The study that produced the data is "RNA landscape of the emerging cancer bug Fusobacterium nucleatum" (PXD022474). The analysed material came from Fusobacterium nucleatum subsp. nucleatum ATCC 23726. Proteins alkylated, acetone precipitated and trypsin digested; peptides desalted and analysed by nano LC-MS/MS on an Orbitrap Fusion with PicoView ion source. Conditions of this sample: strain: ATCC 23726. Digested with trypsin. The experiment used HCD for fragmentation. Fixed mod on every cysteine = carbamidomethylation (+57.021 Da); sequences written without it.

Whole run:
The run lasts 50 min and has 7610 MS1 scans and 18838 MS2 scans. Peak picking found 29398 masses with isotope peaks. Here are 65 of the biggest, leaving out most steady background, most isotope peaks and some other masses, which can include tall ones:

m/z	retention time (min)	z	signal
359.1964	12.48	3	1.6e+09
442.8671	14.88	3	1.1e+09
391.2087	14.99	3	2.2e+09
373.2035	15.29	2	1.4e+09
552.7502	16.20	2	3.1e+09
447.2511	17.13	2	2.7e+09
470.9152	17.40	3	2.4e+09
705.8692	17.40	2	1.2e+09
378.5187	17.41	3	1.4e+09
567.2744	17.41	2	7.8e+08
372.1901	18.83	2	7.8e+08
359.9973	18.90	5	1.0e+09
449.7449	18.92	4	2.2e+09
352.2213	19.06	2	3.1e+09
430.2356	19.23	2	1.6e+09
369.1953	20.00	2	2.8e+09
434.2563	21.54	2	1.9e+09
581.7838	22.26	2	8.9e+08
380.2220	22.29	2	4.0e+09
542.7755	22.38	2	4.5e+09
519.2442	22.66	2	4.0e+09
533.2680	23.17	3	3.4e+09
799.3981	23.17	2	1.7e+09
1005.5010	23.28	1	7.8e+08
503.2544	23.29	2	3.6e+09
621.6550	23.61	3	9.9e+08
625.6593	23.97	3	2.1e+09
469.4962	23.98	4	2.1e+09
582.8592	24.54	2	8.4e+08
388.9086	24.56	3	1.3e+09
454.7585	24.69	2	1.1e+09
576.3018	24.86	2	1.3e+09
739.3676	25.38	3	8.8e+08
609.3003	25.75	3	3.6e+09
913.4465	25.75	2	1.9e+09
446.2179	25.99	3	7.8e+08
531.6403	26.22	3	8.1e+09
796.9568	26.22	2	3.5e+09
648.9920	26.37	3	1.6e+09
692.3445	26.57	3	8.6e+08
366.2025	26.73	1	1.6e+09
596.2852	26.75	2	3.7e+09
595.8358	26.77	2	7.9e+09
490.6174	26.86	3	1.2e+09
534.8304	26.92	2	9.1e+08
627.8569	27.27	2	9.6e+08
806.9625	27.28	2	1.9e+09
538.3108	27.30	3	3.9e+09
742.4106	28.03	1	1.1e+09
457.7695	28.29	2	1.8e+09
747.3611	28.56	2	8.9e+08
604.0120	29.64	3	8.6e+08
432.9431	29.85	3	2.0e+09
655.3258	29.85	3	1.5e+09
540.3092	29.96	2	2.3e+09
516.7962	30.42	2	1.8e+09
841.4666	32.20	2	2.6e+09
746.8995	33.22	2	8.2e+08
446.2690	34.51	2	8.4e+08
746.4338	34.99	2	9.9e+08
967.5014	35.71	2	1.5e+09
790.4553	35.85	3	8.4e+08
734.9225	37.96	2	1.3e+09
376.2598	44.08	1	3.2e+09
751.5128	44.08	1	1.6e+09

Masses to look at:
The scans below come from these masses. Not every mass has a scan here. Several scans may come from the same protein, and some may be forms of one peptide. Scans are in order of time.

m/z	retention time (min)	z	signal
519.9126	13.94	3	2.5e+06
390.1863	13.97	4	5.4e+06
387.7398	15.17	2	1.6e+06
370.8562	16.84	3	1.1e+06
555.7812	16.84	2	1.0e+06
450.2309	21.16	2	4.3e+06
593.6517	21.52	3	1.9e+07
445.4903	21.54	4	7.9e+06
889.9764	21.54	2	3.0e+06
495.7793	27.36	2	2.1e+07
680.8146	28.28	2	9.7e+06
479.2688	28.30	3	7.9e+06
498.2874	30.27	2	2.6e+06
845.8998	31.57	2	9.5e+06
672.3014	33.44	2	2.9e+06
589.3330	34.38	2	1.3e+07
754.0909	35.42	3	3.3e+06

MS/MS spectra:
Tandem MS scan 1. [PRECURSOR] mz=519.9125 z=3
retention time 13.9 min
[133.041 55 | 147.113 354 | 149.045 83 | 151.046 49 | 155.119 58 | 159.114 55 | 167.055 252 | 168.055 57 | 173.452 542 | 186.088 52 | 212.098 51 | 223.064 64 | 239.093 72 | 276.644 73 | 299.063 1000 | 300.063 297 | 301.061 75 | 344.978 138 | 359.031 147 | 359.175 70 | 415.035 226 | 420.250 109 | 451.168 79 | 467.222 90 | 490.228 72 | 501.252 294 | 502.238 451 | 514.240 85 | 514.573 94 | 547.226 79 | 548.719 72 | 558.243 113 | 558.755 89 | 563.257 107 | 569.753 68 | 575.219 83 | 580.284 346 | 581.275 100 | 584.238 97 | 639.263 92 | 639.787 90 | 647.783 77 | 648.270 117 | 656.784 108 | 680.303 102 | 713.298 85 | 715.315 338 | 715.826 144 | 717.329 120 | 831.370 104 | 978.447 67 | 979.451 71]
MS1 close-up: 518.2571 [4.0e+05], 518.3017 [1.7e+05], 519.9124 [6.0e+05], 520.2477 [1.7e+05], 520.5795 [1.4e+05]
Candidates, best first:
1. KANEHFNHCSSVK (0.99)
Protein: Glucose-1-phosphate adenylyltransferase, GlgD subunit (glgD, D5RDM0)
Identified fragments: 133.041 (immonium C(cam)), 147.113 (y1), 359.175 (y6(2+)), 420.250 (y4), 514.240 (parent-NH3(3+)), 514.573 (parent-NH3(3+) 13C), 563.257 (b5-NH3), 569.753 (b9(2+)), 580.284 (b5), 647.783 (b11-H2O(2+)), 648.270 (b11-NH3(2+)), 656.784 (b11(2+)), 715.315 (y12(2+)), 717.329 (y6), 831.370 (y7), 978.447 (b8), 979.451 (b8 13C)

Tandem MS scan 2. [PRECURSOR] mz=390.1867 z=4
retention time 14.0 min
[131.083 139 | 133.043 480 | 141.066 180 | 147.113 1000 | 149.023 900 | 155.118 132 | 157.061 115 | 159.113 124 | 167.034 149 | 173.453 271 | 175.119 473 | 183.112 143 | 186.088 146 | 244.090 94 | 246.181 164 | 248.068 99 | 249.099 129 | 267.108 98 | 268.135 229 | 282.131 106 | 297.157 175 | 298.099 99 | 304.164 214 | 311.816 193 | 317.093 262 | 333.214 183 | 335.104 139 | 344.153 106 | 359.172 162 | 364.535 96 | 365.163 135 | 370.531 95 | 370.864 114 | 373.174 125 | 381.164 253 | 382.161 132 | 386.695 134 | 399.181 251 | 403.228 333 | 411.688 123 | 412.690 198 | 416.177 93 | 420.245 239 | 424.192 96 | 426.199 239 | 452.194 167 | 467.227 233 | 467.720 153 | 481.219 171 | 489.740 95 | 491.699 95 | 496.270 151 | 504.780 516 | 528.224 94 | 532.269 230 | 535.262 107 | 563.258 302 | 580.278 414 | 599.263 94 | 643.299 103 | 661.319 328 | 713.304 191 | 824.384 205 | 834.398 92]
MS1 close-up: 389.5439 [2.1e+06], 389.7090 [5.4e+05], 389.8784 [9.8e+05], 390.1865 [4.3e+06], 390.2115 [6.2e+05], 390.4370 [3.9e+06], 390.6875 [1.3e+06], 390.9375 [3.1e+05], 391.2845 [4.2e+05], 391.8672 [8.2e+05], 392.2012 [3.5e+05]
Same neutral mass as scan 1, in a different charge state and at about the same time. The peaks in common include that scan's b5, y1, y4 and y6(2+).
Candidates, best first:
1. KANEHFNHCSSVK (0.99)
Protein: Glucose-1-phosphate adenylyltransferase, GlgD subunit (glgD, D5RDM0)
Identified fragments: 133.043 (immonium C(cam)), 147.113 (y1), 183.112 (b2-NH3), 246.181 (y2), 282.131 (b5-NH3(2+)), 297.157 (b3-NH3), 317.093 (internal CSS-H2O), 333.214 (y3), 335.104 (internal CSS), 359.172 (y6(2+)), 412.690 (b7-NH3(2+)), 420.245 (y4), 426.199 (b4-NH3), 481.219 (b8-NH3(2+)), 528.224 (internal NEHF), 563.258 (b5-NH3), 580.278 (b5)

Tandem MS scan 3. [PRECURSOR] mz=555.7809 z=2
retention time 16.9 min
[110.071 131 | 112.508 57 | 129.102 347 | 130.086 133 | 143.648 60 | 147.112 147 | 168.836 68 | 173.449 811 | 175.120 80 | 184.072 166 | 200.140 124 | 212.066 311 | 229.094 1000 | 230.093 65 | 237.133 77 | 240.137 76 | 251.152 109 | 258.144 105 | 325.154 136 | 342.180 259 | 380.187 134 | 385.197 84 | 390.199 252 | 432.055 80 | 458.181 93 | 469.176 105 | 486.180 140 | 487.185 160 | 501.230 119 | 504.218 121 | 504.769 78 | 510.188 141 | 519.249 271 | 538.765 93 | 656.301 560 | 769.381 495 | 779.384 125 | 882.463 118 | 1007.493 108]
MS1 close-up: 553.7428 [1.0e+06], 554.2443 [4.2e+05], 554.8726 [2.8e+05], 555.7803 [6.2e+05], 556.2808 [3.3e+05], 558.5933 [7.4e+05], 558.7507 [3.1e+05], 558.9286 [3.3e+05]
Candidates, best first:
1. NNIIHENEK (0.99)
Protein: Glucose-1-phosphate adenylyltransferase, GlgD subunit (glgD, D5RDM0)
Identified fragments: 110.071 (immonium H), 129.102 (y1-H2O), 130.086 (y1-NH3), 147.112 (y1), 212.066 (b2-NH3), 229.094 (b2), 251.152 (internal IH), 258.144 (y2-H2O), 325.154 (b3-NH3), 342.180 (b3), 385.197 (y6(2+)), 390.199 (y3), 501.230 (y4-H2O), 519.249 (y4), 656.301 (y5), 769.381 (y6), 882.463 (y7)

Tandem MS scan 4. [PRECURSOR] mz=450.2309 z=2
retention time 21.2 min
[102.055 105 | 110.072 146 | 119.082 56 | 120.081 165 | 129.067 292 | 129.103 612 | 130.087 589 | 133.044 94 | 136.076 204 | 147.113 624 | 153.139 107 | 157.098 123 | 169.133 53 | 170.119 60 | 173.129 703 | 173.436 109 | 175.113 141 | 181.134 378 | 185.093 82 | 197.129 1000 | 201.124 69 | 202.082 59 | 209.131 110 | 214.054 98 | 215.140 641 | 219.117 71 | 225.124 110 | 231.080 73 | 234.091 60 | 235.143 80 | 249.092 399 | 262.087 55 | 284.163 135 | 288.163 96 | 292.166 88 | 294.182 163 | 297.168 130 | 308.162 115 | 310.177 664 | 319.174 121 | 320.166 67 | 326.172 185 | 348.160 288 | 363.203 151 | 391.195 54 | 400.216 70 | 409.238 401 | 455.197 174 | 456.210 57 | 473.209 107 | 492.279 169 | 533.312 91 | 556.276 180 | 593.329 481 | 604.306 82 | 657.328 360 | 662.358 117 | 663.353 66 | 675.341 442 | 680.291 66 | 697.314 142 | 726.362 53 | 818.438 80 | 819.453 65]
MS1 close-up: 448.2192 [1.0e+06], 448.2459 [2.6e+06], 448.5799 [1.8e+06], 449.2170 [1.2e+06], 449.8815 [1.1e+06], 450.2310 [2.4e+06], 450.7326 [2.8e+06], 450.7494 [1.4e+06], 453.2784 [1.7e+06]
Candidates, best first:
1. EITM(ox)VYK (0.95)
Protein: Glucose-1-phosphate adenylyltransferase, GlgD subunit (glgD, D5RDM0)
Identified fragments: 102.055 (a1), 129.103 (y1-H2O), 130.087 (y1-NH3), 136.076 (immonium Y), 147.113 (y1), 215.140 (a2), 225.124 (b2-H2O), 292.166 (y2-H2O), 310.177 (y2), 320.166 (y5-H2O(2+)), 326.172 (b3-H2O), 348.160 (internal TM(ox)V), 409.238 (y3), 473.209 (b4-H2O), 492.279 (y4-CH4SO), 556.276 (y4), 593.329 (y5-CH4SO), 657.328 (y5)

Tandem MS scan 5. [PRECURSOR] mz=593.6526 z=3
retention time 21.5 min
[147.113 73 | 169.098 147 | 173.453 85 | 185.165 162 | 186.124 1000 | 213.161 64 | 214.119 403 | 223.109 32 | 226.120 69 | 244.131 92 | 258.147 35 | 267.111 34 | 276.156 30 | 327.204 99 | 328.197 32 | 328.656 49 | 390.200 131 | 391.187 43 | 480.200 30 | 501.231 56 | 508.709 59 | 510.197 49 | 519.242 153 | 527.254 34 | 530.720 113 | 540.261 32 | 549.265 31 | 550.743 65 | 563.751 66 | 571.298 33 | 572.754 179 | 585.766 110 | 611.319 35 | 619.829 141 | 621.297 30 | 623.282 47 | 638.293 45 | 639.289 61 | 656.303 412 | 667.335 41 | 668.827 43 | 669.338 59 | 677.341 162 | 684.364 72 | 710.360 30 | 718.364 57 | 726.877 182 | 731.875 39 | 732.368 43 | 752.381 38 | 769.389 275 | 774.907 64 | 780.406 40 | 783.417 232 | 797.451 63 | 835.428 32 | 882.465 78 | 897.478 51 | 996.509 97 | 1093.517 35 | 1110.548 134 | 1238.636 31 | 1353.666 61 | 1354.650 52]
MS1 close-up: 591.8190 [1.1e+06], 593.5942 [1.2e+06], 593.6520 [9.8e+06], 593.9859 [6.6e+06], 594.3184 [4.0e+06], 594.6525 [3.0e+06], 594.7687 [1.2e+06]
Relative to scan 3, this peptide measures about 668.39 Da heavier. Recurring here: scan 3's y1, y3, y4, y5, y6 and y7. Moved by the same mass: that scan's b2 to 897.478 (b8 here).
Candidates, best first:
1. NVIVDKNNIIHENEK (0.99)
Protein: Glucose-1-phosphate adenylyltransferase, GlgD subunit (glgD, D5RDM0)
Identified fragments: 147.113 (y1), 185.165 (internal VI-CO), 186.124 (a2), 213.161 (internal VI), 214.119 (b2), 244.131 (internal DK), 258.147 (y2-H2O), 267.111 (internal HE), 276.156 (y2), 327.204 (b3), 328.656 (y5(2+)), 390.200 (y3), 501.231 (y4-H2O), 510.197 (internal HENE), 519.242 (y4), 611.319 (y10-NH3(2+)), 619.829 (y10(2+)), 638.293 (y5-H2O), 656.303 (y5), 668.827 (y11-NH3(2+)), 677.341 (y11(2+)), 718.364 (y12-NH3(2+)), 726.877 (y12(2+)), 769.389 (y6), 774.907 (y13-NH3(2+)), 783.417 (y13(2+)), 882.465 (y7), 897.478 (b8), 996.509 (y8), 1093.517 (y9-NH3), 1110.548 (y9), 1238.636 (y10), 1353.666 (y11)

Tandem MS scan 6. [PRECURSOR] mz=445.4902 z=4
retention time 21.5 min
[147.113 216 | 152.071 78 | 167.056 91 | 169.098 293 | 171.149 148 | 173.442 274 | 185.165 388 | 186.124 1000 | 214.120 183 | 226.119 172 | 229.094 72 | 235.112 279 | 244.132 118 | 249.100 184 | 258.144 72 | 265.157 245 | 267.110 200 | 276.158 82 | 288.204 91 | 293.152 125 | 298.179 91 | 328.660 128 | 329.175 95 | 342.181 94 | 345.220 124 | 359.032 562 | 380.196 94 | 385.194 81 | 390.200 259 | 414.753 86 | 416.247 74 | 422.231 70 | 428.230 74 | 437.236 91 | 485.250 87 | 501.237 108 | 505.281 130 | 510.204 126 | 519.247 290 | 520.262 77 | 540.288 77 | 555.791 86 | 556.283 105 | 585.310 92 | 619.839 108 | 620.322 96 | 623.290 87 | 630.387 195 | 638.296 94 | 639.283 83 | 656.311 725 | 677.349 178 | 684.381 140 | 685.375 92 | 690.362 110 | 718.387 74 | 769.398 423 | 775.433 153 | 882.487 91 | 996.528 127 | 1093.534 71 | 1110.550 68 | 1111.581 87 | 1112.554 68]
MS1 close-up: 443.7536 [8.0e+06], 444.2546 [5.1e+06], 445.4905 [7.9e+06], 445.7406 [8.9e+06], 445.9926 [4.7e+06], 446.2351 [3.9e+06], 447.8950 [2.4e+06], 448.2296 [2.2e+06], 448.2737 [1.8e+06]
Same neutral mass as scan 5, at another charge and at about the same time. Shared peaks include that scan's y4, y5, y5(2+), y6, y8, y9, y10(2+) and y11(2+).
Candidates, best first:
1. NVIVDKNNIIHENEK (0.99)
Protein: Glucose-1-phosphate adenylyltransferase, GlgD subunit (glgD, D5RDM0)
Identified fragments: 147.113 (y1), 186.124 (a2), 214.120 (b2), 229.094 (internal NN), 244.132 (internal DK), 249.100 (internal HE-H2O), 258.144 (y2-H2O), 267.110 (internal HE), 276.158 (y2), 328.660 (y5(2+)), 342.181 (internal NNI), 380.196 (internal IHE), 385.194 (y6(2+)), 390.200 (y3), 501.237 (y4-H2O), 510.204 (internal HENE), 519.247 (y4), 555.791 (y9(2+)), 619.839 (y10(2+)), 638.296 (y5-H2O), 639.283 (y5-NH3), 656.311 (y5), 677.349 (y11(2+)), 769.398 (y6), 882.487 (y7), 996.528 (y8), 1093.534 (y9-NH3), 1110.550 (y9)

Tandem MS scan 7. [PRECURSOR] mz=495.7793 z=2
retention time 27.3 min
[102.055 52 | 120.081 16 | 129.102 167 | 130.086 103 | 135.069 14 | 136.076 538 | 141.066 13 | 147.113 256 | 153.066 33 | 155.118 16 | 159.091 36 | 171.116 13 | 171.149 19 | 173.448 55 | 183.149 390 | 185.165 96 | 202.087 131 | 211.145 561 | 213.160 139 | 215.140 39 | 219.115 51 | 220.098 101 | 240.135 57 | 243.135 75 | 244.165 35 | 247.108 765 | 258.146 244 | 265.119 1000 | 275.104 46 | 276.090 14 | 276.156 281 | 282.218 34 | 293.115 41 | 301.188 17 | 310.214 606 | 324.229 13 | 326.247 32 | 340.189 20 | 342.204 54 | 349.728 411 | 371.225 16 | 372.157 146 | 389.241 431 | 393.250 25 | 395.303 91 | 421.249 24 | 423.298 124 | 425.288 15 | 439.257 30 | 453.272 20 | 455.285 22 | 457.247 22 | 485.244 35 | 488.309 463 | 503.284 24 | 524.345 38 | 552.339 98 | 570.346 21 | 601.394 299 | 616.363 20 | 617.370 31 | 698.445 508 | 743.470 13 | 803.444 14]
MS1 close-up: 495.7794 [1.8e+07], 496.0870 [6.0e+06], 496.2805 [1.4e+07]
Candidates, best first:
1. EYPLVIEK (0.95)
Protein: Glucose-1-phosphate adenylyltransferase, GlgD subunit (glgD, D5RDM0)
Identified fragments: 102.055 (a1), 129.102 (y1-H2O), 130.086 (y1-NH3), 136.076 (immonium Y), 147.113 (y1), 183.149 (internal PL-CO), 185.165 (internal LV-CO), 211.145 (internal PL), 213.160 (internal LV), 215.140 (internal IE-CO), 243.135 (internal IE), 258.146 (y2-H2O), 265.119 (a2), 275.104 (b2-H2O), 276.156 (y2), 293.115 (b2), 310.214 (internal PLV), 326.247 (internal LVI), 342.204 (internal VIE), 349.728 (y6(2+)), 372.157 (b3-H2O), 389.241 (y3), 423.298 (internal PLVI), 455.285 (internal LVIE), 485.244 (b4-H2O), 488.309 (y4), 552.339 (internal PLVIE), 601.394 (y5), 698.445 (y6)

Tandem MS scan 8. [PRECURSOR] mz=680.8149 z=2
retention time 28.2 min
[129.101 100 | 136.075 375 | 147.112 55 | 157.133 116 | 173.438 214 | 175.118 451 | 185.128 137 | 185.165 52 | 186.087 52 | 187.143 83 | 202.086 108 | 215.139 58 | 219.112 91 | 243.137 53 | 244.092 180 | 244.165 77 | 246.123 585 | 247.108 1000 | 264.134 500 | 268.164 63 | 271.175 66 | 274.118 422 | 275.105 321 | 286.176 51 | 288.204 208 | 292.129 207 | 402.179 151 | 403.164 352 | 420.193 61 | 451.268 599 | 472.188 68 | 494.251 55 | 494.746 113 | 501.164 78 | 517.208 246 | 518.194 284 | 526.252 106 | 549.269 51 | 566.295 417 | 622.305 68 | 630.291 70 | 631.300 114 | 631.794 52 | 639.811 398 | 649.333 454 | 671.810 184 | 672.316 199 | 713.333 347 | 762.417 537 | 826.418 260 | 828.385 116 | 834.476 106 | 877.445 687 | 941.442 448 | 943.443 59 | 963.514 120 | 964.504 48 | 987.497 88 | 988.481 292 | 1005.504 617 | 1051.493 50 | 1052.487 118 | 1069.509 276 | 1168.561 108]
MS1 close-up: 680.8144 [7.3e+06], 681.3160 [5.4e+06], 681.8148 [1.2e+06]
Candidates, best first:
1. QYQDLM(ox)DYIR (0.99)
Protein: Glucose-1-phosphate adenylyltransferase, GlgD subunit (glgD, D5RDM0)
Identified fragments: 136.075 (immonium Y), 175.118 (y1), 244.092 (internal QD), 264.134 (a2), 271.175 (y2-NH3), 274.118 (b2-H2O), 275.105 (b2-NH3), 288.204 (y2), 292.129 (b2), 402.179 (b3-H2O), 403.164 (b3-NH3), 420.193 (b3), 451.268 (y3), 517.208 (b4-H2O), 518.194 (b4-NH3), 526.252 (y8-H2O(2+)), 549.269 (y4-NH3), 566.295 (y4), 630.291 (b5-H2O), 649.333 (y5-CH4SO), 671.810 (parent-H2O(2+)), 672.316 (parent-H2O(2+) 13C), 713.333 (y5), 762.417 (y6-CH4SO), 826.418 (y6), 877.445 (y7-CH4SO), 941.442 (y7), 1005.504 (y8-CH4SO), 1051.493 (y8-H2O), 1052.487 (y8-NH3), 1069.509 (y8), 1168.561 (y9-CH4SO)

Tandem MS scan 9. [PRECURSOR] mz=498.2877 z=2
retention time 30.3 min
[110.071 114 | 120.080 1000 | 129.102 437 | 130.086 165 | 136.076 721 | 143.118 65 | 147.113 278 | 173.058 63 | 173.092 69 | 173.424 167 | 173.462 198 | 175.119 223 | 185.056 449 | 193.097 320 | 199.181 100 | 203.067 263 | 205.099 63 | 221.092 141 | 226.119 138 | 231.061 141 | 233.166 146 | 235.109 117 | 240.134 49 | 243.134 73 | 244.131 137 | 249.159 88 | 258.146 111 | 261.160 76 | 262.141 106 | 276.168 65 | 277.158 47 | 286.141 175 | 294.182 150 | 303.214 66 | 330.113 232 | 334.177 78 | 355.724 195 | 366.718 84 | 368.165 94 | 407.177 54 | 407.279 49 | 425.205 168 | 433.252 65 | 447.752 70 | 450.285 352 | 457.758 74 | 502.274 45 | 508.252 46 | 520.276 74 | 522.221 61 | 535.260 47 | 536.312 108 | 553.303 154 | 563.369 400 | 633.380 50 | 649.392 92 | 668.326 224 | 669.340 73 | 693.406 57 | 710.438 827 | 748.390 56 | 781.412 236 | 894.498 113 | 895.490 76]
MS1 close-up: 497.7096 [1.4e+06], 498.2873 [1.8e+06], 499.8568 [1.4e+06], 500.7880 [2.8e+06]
Candidates, best first:
1. DGIFIFKR (0.99)
Protein: Glucose-1-phosphate adenylyltransferase, GlgD subunit (glgD, D5RDM0)
Identified fragments: 120.080 (immonium F), 173.058 (b2), 175.119 (y1), 258.146 (a3), 286.141 (b3), 303.214 (y2), 355.724 (y5(2+)), 450.285 (y3), 563.369 (y4), 693.406 (y5-NH3), 710.438 (y5)

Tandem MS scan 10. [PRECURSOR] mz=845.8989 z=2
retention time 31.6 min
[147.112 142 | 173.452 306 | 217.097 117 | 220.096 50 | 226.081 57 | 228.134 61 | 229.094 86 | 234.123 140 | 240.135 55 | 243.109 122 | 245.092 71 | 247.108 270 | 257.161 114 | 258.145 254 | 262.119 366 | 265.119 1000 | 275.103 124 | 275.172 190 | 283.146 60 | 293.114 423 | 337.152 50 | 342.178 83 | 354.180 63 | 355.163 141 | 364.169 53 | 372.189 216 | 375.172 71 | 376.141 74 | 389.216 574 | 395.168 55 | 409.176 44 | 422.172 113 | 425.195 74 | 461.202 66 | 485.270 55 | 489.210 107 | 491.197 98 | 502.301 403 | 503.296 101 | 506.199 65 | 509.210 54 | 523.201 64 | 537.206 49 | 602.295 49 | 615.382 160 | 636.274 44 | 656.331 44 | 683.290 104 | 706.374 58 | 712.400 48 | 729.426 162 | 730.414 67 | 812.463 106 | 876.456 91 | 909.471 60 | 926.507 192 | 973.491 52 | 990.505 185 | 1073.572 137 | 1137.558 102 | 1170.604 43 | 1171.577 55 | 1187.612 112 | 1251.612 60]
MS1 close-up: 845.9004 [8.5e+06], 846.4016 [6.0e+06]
Candidates, best first:
1. EYFNFNM(ox)NLLNQK (0.99)
Protein: Glucose-1-phosphate adenylyltransferase, GlgD subunit (glgD, D5RDM0)
Identified fragments: 147.112 (y1), 228.134 (internal NL), 234.123 (internal FN-CO), 243.109 (internal NQ), 257.161 (y2-H2O), 258.145 (y2-NH3), 262.119 (internal FN), 265.119 (a2), 275.103 (b2-H2O), 275.172 (y2), 293.114 (b2), 372.189 (y3-NH3), 375.172 (internal M(ox)NL), 389.216 (y3), 422.172 (b3-H2O), 485.270 (y4-NH3), 489.210 (internal NM(ox)NL), 502.301 (y4), 523.201 (internal NFNM(ox)), 537.206 (b4-NH3), 615.382 (y5), 683.290 (b5-H2O), 712.400 (y6-NH3), 729.426 (y6), 812.463 (y7-CH4SO), 876.456 (y7), 926.507 (y8-CH4SO), 973.491 (y8-NH3), 990.505 (y8), 1073.572 (y9-CH4SO), 1137.558 (y9), 1187.612 (y10-CH4SO), 1251.612 (y10)

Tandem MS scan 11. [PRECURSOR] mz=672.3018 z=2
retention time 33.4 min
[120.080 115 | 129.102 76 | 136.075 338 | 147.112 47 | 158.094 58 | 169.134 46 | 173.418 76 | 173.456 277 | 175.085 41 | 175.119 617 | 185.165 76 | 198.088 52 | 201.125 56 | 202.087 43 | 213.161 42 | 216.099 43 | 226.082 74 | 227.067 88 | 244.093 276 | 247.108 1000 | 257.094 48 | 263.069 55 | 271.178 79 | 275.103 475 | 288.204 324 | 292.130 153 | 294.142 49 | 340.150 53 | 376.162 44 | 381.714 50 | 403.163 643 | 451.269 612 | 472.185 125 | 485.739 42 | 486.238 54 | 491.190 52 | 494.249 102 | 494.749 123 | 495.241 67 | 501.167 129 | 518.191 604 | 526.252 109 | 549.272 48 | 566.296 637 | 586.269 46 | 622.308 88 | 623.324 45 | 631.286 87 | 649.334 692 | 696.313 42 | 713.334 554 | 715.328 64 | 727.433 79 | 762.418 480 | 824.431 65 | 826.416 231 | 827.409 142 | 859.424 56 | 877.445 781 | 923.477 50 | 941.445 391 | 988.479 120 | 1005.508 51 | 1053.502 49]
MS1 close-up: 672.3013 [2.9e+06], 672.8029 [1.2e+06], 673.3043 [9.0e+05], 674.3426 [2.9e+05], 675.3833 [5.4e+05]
Against scan 8, this peptide measures about 17.03 Da lighter. Shared peaks include that scan's y1, y2, y3, y4, y5, y6 and y7. Shifted by that mass: that scan's b2 to 275.103, b3 to 403.163.
Candidates, best first:
1. (pyro)-QYQDLM(ox)DYIR (0.99)
Protein: Glucose-1-phosphate adenylyltransferase, GlgD subunit (glgD, D5RDM0)
Identified fragments: 136.075 (immonium Y), 158.094 (y1-NH3), 175.119 (y1), 216.099 (internal QD-CO), 244.093 (internal QD), 247.108 (a2), 257.094 (b2-H2O), 263.069 (internal M(ox)D), 271.178 (y2-NH3), 275.103 (b2), 288.204 (y2), 292.130 (internal YQ), 403.163 (b3), 451.269 (y3), 501.167 (b4-NH3), 518.191 (b4), 526.252 (y8-H2O(2+)), 549.272 (y4-NH3), 566.296 (y4), 649.334 (y5-CH4SO), 713.334 (y5), 762.418 (y6-CH4SO), 826.416 (y6), 877.445 (y7-CH4SO), 941.445 (y7), 1005.508 (y8-CH4SO)

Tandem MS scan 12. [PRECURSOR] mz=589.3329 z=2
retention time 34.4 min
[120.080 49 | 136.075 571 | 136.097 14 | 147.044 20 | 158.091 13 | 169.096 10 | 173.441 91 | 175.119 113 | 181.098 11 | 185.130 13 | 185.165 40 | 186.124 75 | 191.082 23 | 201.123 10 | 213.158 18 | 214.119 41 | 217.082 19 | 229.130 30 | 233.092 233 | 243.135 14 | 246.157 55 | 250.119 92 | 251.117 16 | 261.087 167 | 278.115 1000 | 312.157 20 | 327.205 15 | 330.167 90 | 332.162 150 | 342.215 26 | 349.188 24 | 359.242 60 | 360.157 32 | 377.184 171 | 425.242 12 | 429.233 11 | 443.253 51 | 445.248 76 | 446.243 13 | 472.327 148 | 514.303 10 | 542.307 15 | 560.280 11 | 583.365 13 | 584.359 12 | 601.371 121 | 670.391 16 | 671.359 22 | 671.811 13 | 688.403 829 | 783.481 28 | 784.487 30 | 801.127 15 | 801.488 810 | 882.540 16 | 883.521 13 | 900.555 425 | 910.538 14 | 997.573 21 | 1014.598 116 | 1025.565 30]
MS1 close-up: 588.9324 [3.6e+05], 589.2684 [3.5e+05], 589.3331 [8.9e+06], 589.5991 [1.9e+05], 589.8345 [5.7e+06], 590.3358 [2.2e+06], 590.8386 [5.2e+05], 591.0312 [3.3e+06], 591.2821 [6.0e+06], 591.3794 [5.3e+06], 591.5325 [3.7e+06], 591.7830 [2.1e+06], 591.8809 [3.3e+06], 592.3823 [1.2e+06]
Candidates, best first:
1. YNVLSELIAR (0.50)
2. YNVLSEIIAR (0.50)
Protein: Glucose-1-phosphate adenylyltransferase, GlgD subunit (glgD, D5RDM0)
Identified fragments, assuming the first: 136.075 (immonium Y), 158.091 (y1-NH3), 175.119 (y1), 185.130 (internal IA), 186.124 (internal NV-CO), 201.123 (internal LS), 214.119 (internal NV), 217.082 (internal SE), 229.130 (y2-NH3), 243.135 (internal EL), 246.157 (y2), 250.119 (a2), 261.087 (b2-NH3), 278.115 (b2), 312.157 (internal LSE-H2O), 327.205 (internal NVL), 330.167 (internal LSE), 342.215 (y3-NH3), 349.188 (a3), 359.242 (y3), 360.157 (b3-NH3), 377.184 (b3), 429.233 (internal VLSE), 443.253 (internal LSEL), 472.327 (y4), 560.280 (b5-NH3), 601.371 (y5), 670.391 (y6-H2O), 688.403 (y6), 783.481 (y7-H2O), 801.488 (y7), 882.540 (y8-H2O), 883.521 (y8-NH3), 900.555 (y8), 997.573 (y9-NH3), 1014.598 (y9)

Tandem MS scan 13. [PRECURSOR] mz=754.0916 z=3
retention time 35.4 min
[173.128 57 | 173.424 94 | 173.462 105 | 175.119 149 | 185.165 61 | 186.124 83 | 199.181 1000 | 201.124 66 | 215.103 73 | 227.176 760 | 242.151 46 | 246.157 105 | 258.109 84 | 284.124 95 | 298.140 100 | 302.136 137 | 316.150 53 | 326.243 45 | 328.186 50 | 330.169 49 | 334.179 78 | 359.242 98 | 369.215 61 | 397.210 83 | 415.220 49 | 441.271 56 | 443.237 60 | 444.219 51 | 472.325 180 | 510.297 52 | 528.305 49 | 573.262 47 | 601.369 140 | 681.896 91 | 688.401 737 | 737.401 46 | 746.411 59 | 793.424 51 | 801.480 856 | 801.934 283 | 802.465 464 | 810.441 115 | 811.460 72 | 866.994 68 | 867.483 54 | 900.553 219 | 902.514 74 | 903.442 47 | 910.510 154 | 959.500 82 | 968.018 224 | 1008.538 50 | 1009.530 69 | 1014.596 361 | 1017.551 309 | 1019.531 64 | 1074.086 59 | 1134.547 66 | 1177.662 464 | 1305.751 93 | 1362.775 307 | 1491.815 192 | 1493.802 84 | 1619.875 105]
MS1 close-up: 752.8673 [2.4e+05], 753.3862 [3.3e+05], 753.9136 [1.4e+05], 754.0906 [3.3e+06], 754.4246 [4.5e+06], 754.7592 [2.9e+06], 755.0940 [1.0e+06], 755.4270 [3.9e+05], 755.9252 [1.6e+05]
Candidates, best first:
1. LLVDSIQEGKYNVLSELIAR (0.50)
2. LLVDSIQEGKYNVLSEIIAR (0.50)
Protein: Glucose-1-phosphate adenylyltransferase, GlgD subunit (glgD, D5RDM0)
Identified fragments, assuming the first: 173.128 (internal SI-CO), 175.119 (y1), 186.124 (internal GK), 199.181 (a2), 201.124 (internal SI), 215.103 (internal VD), 227.176 (b2), 242.151 (internal IQ), 246.157 (y2), 258.109 (internal QE), 284.124 (internal VDS-H2O), 298.140 (internal DSI-H2O), 302.136 (internal VDS), 316.150 (internal DSI), 326.243 (b3), 328.186 (internal LVD), 330.169 (internal LSE), 359.242 (y3), 415.220 (internal LVDS), 441.271 (b4), 472.325 (y4), 510.297 (b5-H2O), 528.305 (b5), 601.369 (y5), 681.896 (y12(2+)), 688.401 (y6), 737.401 (y13-H2O(2+)), 746.411 (y13(2+)), 801.480 (y7), 801.934 (y14-NH3(2+)), 810.441 (y14(2+)), 866.994 (y15(2+)), 900.553 (y8), 910.510 (y16(2+)), 959.500 (y17-NH3(2+)), 968.018 (y17(2+)), 1008.538 (y18-H2O(2+)), 1014.596 (y9), 1017.551 (y18(2+)), 1074.086 (y19(2+)), 1177.662 (y10), 1305.751 (y11), 1362.775 (y12), 1491.815 (y13), 1619.875 (y14)

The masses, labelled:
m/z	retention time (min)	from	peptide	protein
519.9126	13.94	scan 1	KANEHFNHCSSVK	glgD
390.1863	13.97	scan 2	KANEHFNHCSSVK	glgD
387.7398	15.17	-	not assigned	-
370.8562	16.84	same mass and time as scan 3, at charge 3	NNIIHENEK	glgD
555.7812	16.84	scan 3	NNIIHENEK	glgD
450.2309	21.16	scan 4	EITM(ox)VYK	glgD
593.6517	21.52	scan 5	NVIVDKNNIIHENEK	glgD
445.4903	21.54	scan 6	NVIVDKNNIIHENEK	glgD
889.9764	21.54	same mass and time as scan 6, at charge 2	NVIVDKNNIIHENEK	glgD
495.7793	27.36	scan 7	EYPLVIEK	glgD
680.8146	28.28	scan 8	QYQDLM(ox)DYIR	glgD
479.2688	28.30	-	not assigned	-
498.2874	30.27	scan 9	DGIFIFKR	glgD
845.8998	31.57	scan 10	EYFNFNM(ox)NLLNQK	glgD
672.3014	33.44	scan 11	(pyro)-QYQDLM(ox)DYIR	glgD
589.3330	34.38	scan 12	YNVLSELIAR (I or L uncertain)	glgD
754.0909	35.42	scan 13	LLVDSIQEGKYNVLSELIAR (I or L uncertain)	glgD

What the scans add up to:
- Scans 1, 2, 3, 4, 5, 6, 7, 8, 9, 10, 11, 12 and 13: 10 peptides of Glucose-1-phosphate adenylyltransferase, GlgD subunit (glgD, D5RDM0). These scans cover residues 83-90, 144-150, 154-166, 203-222, 246-258, 341-355, 361-368 and 376-385 of its 387 residues.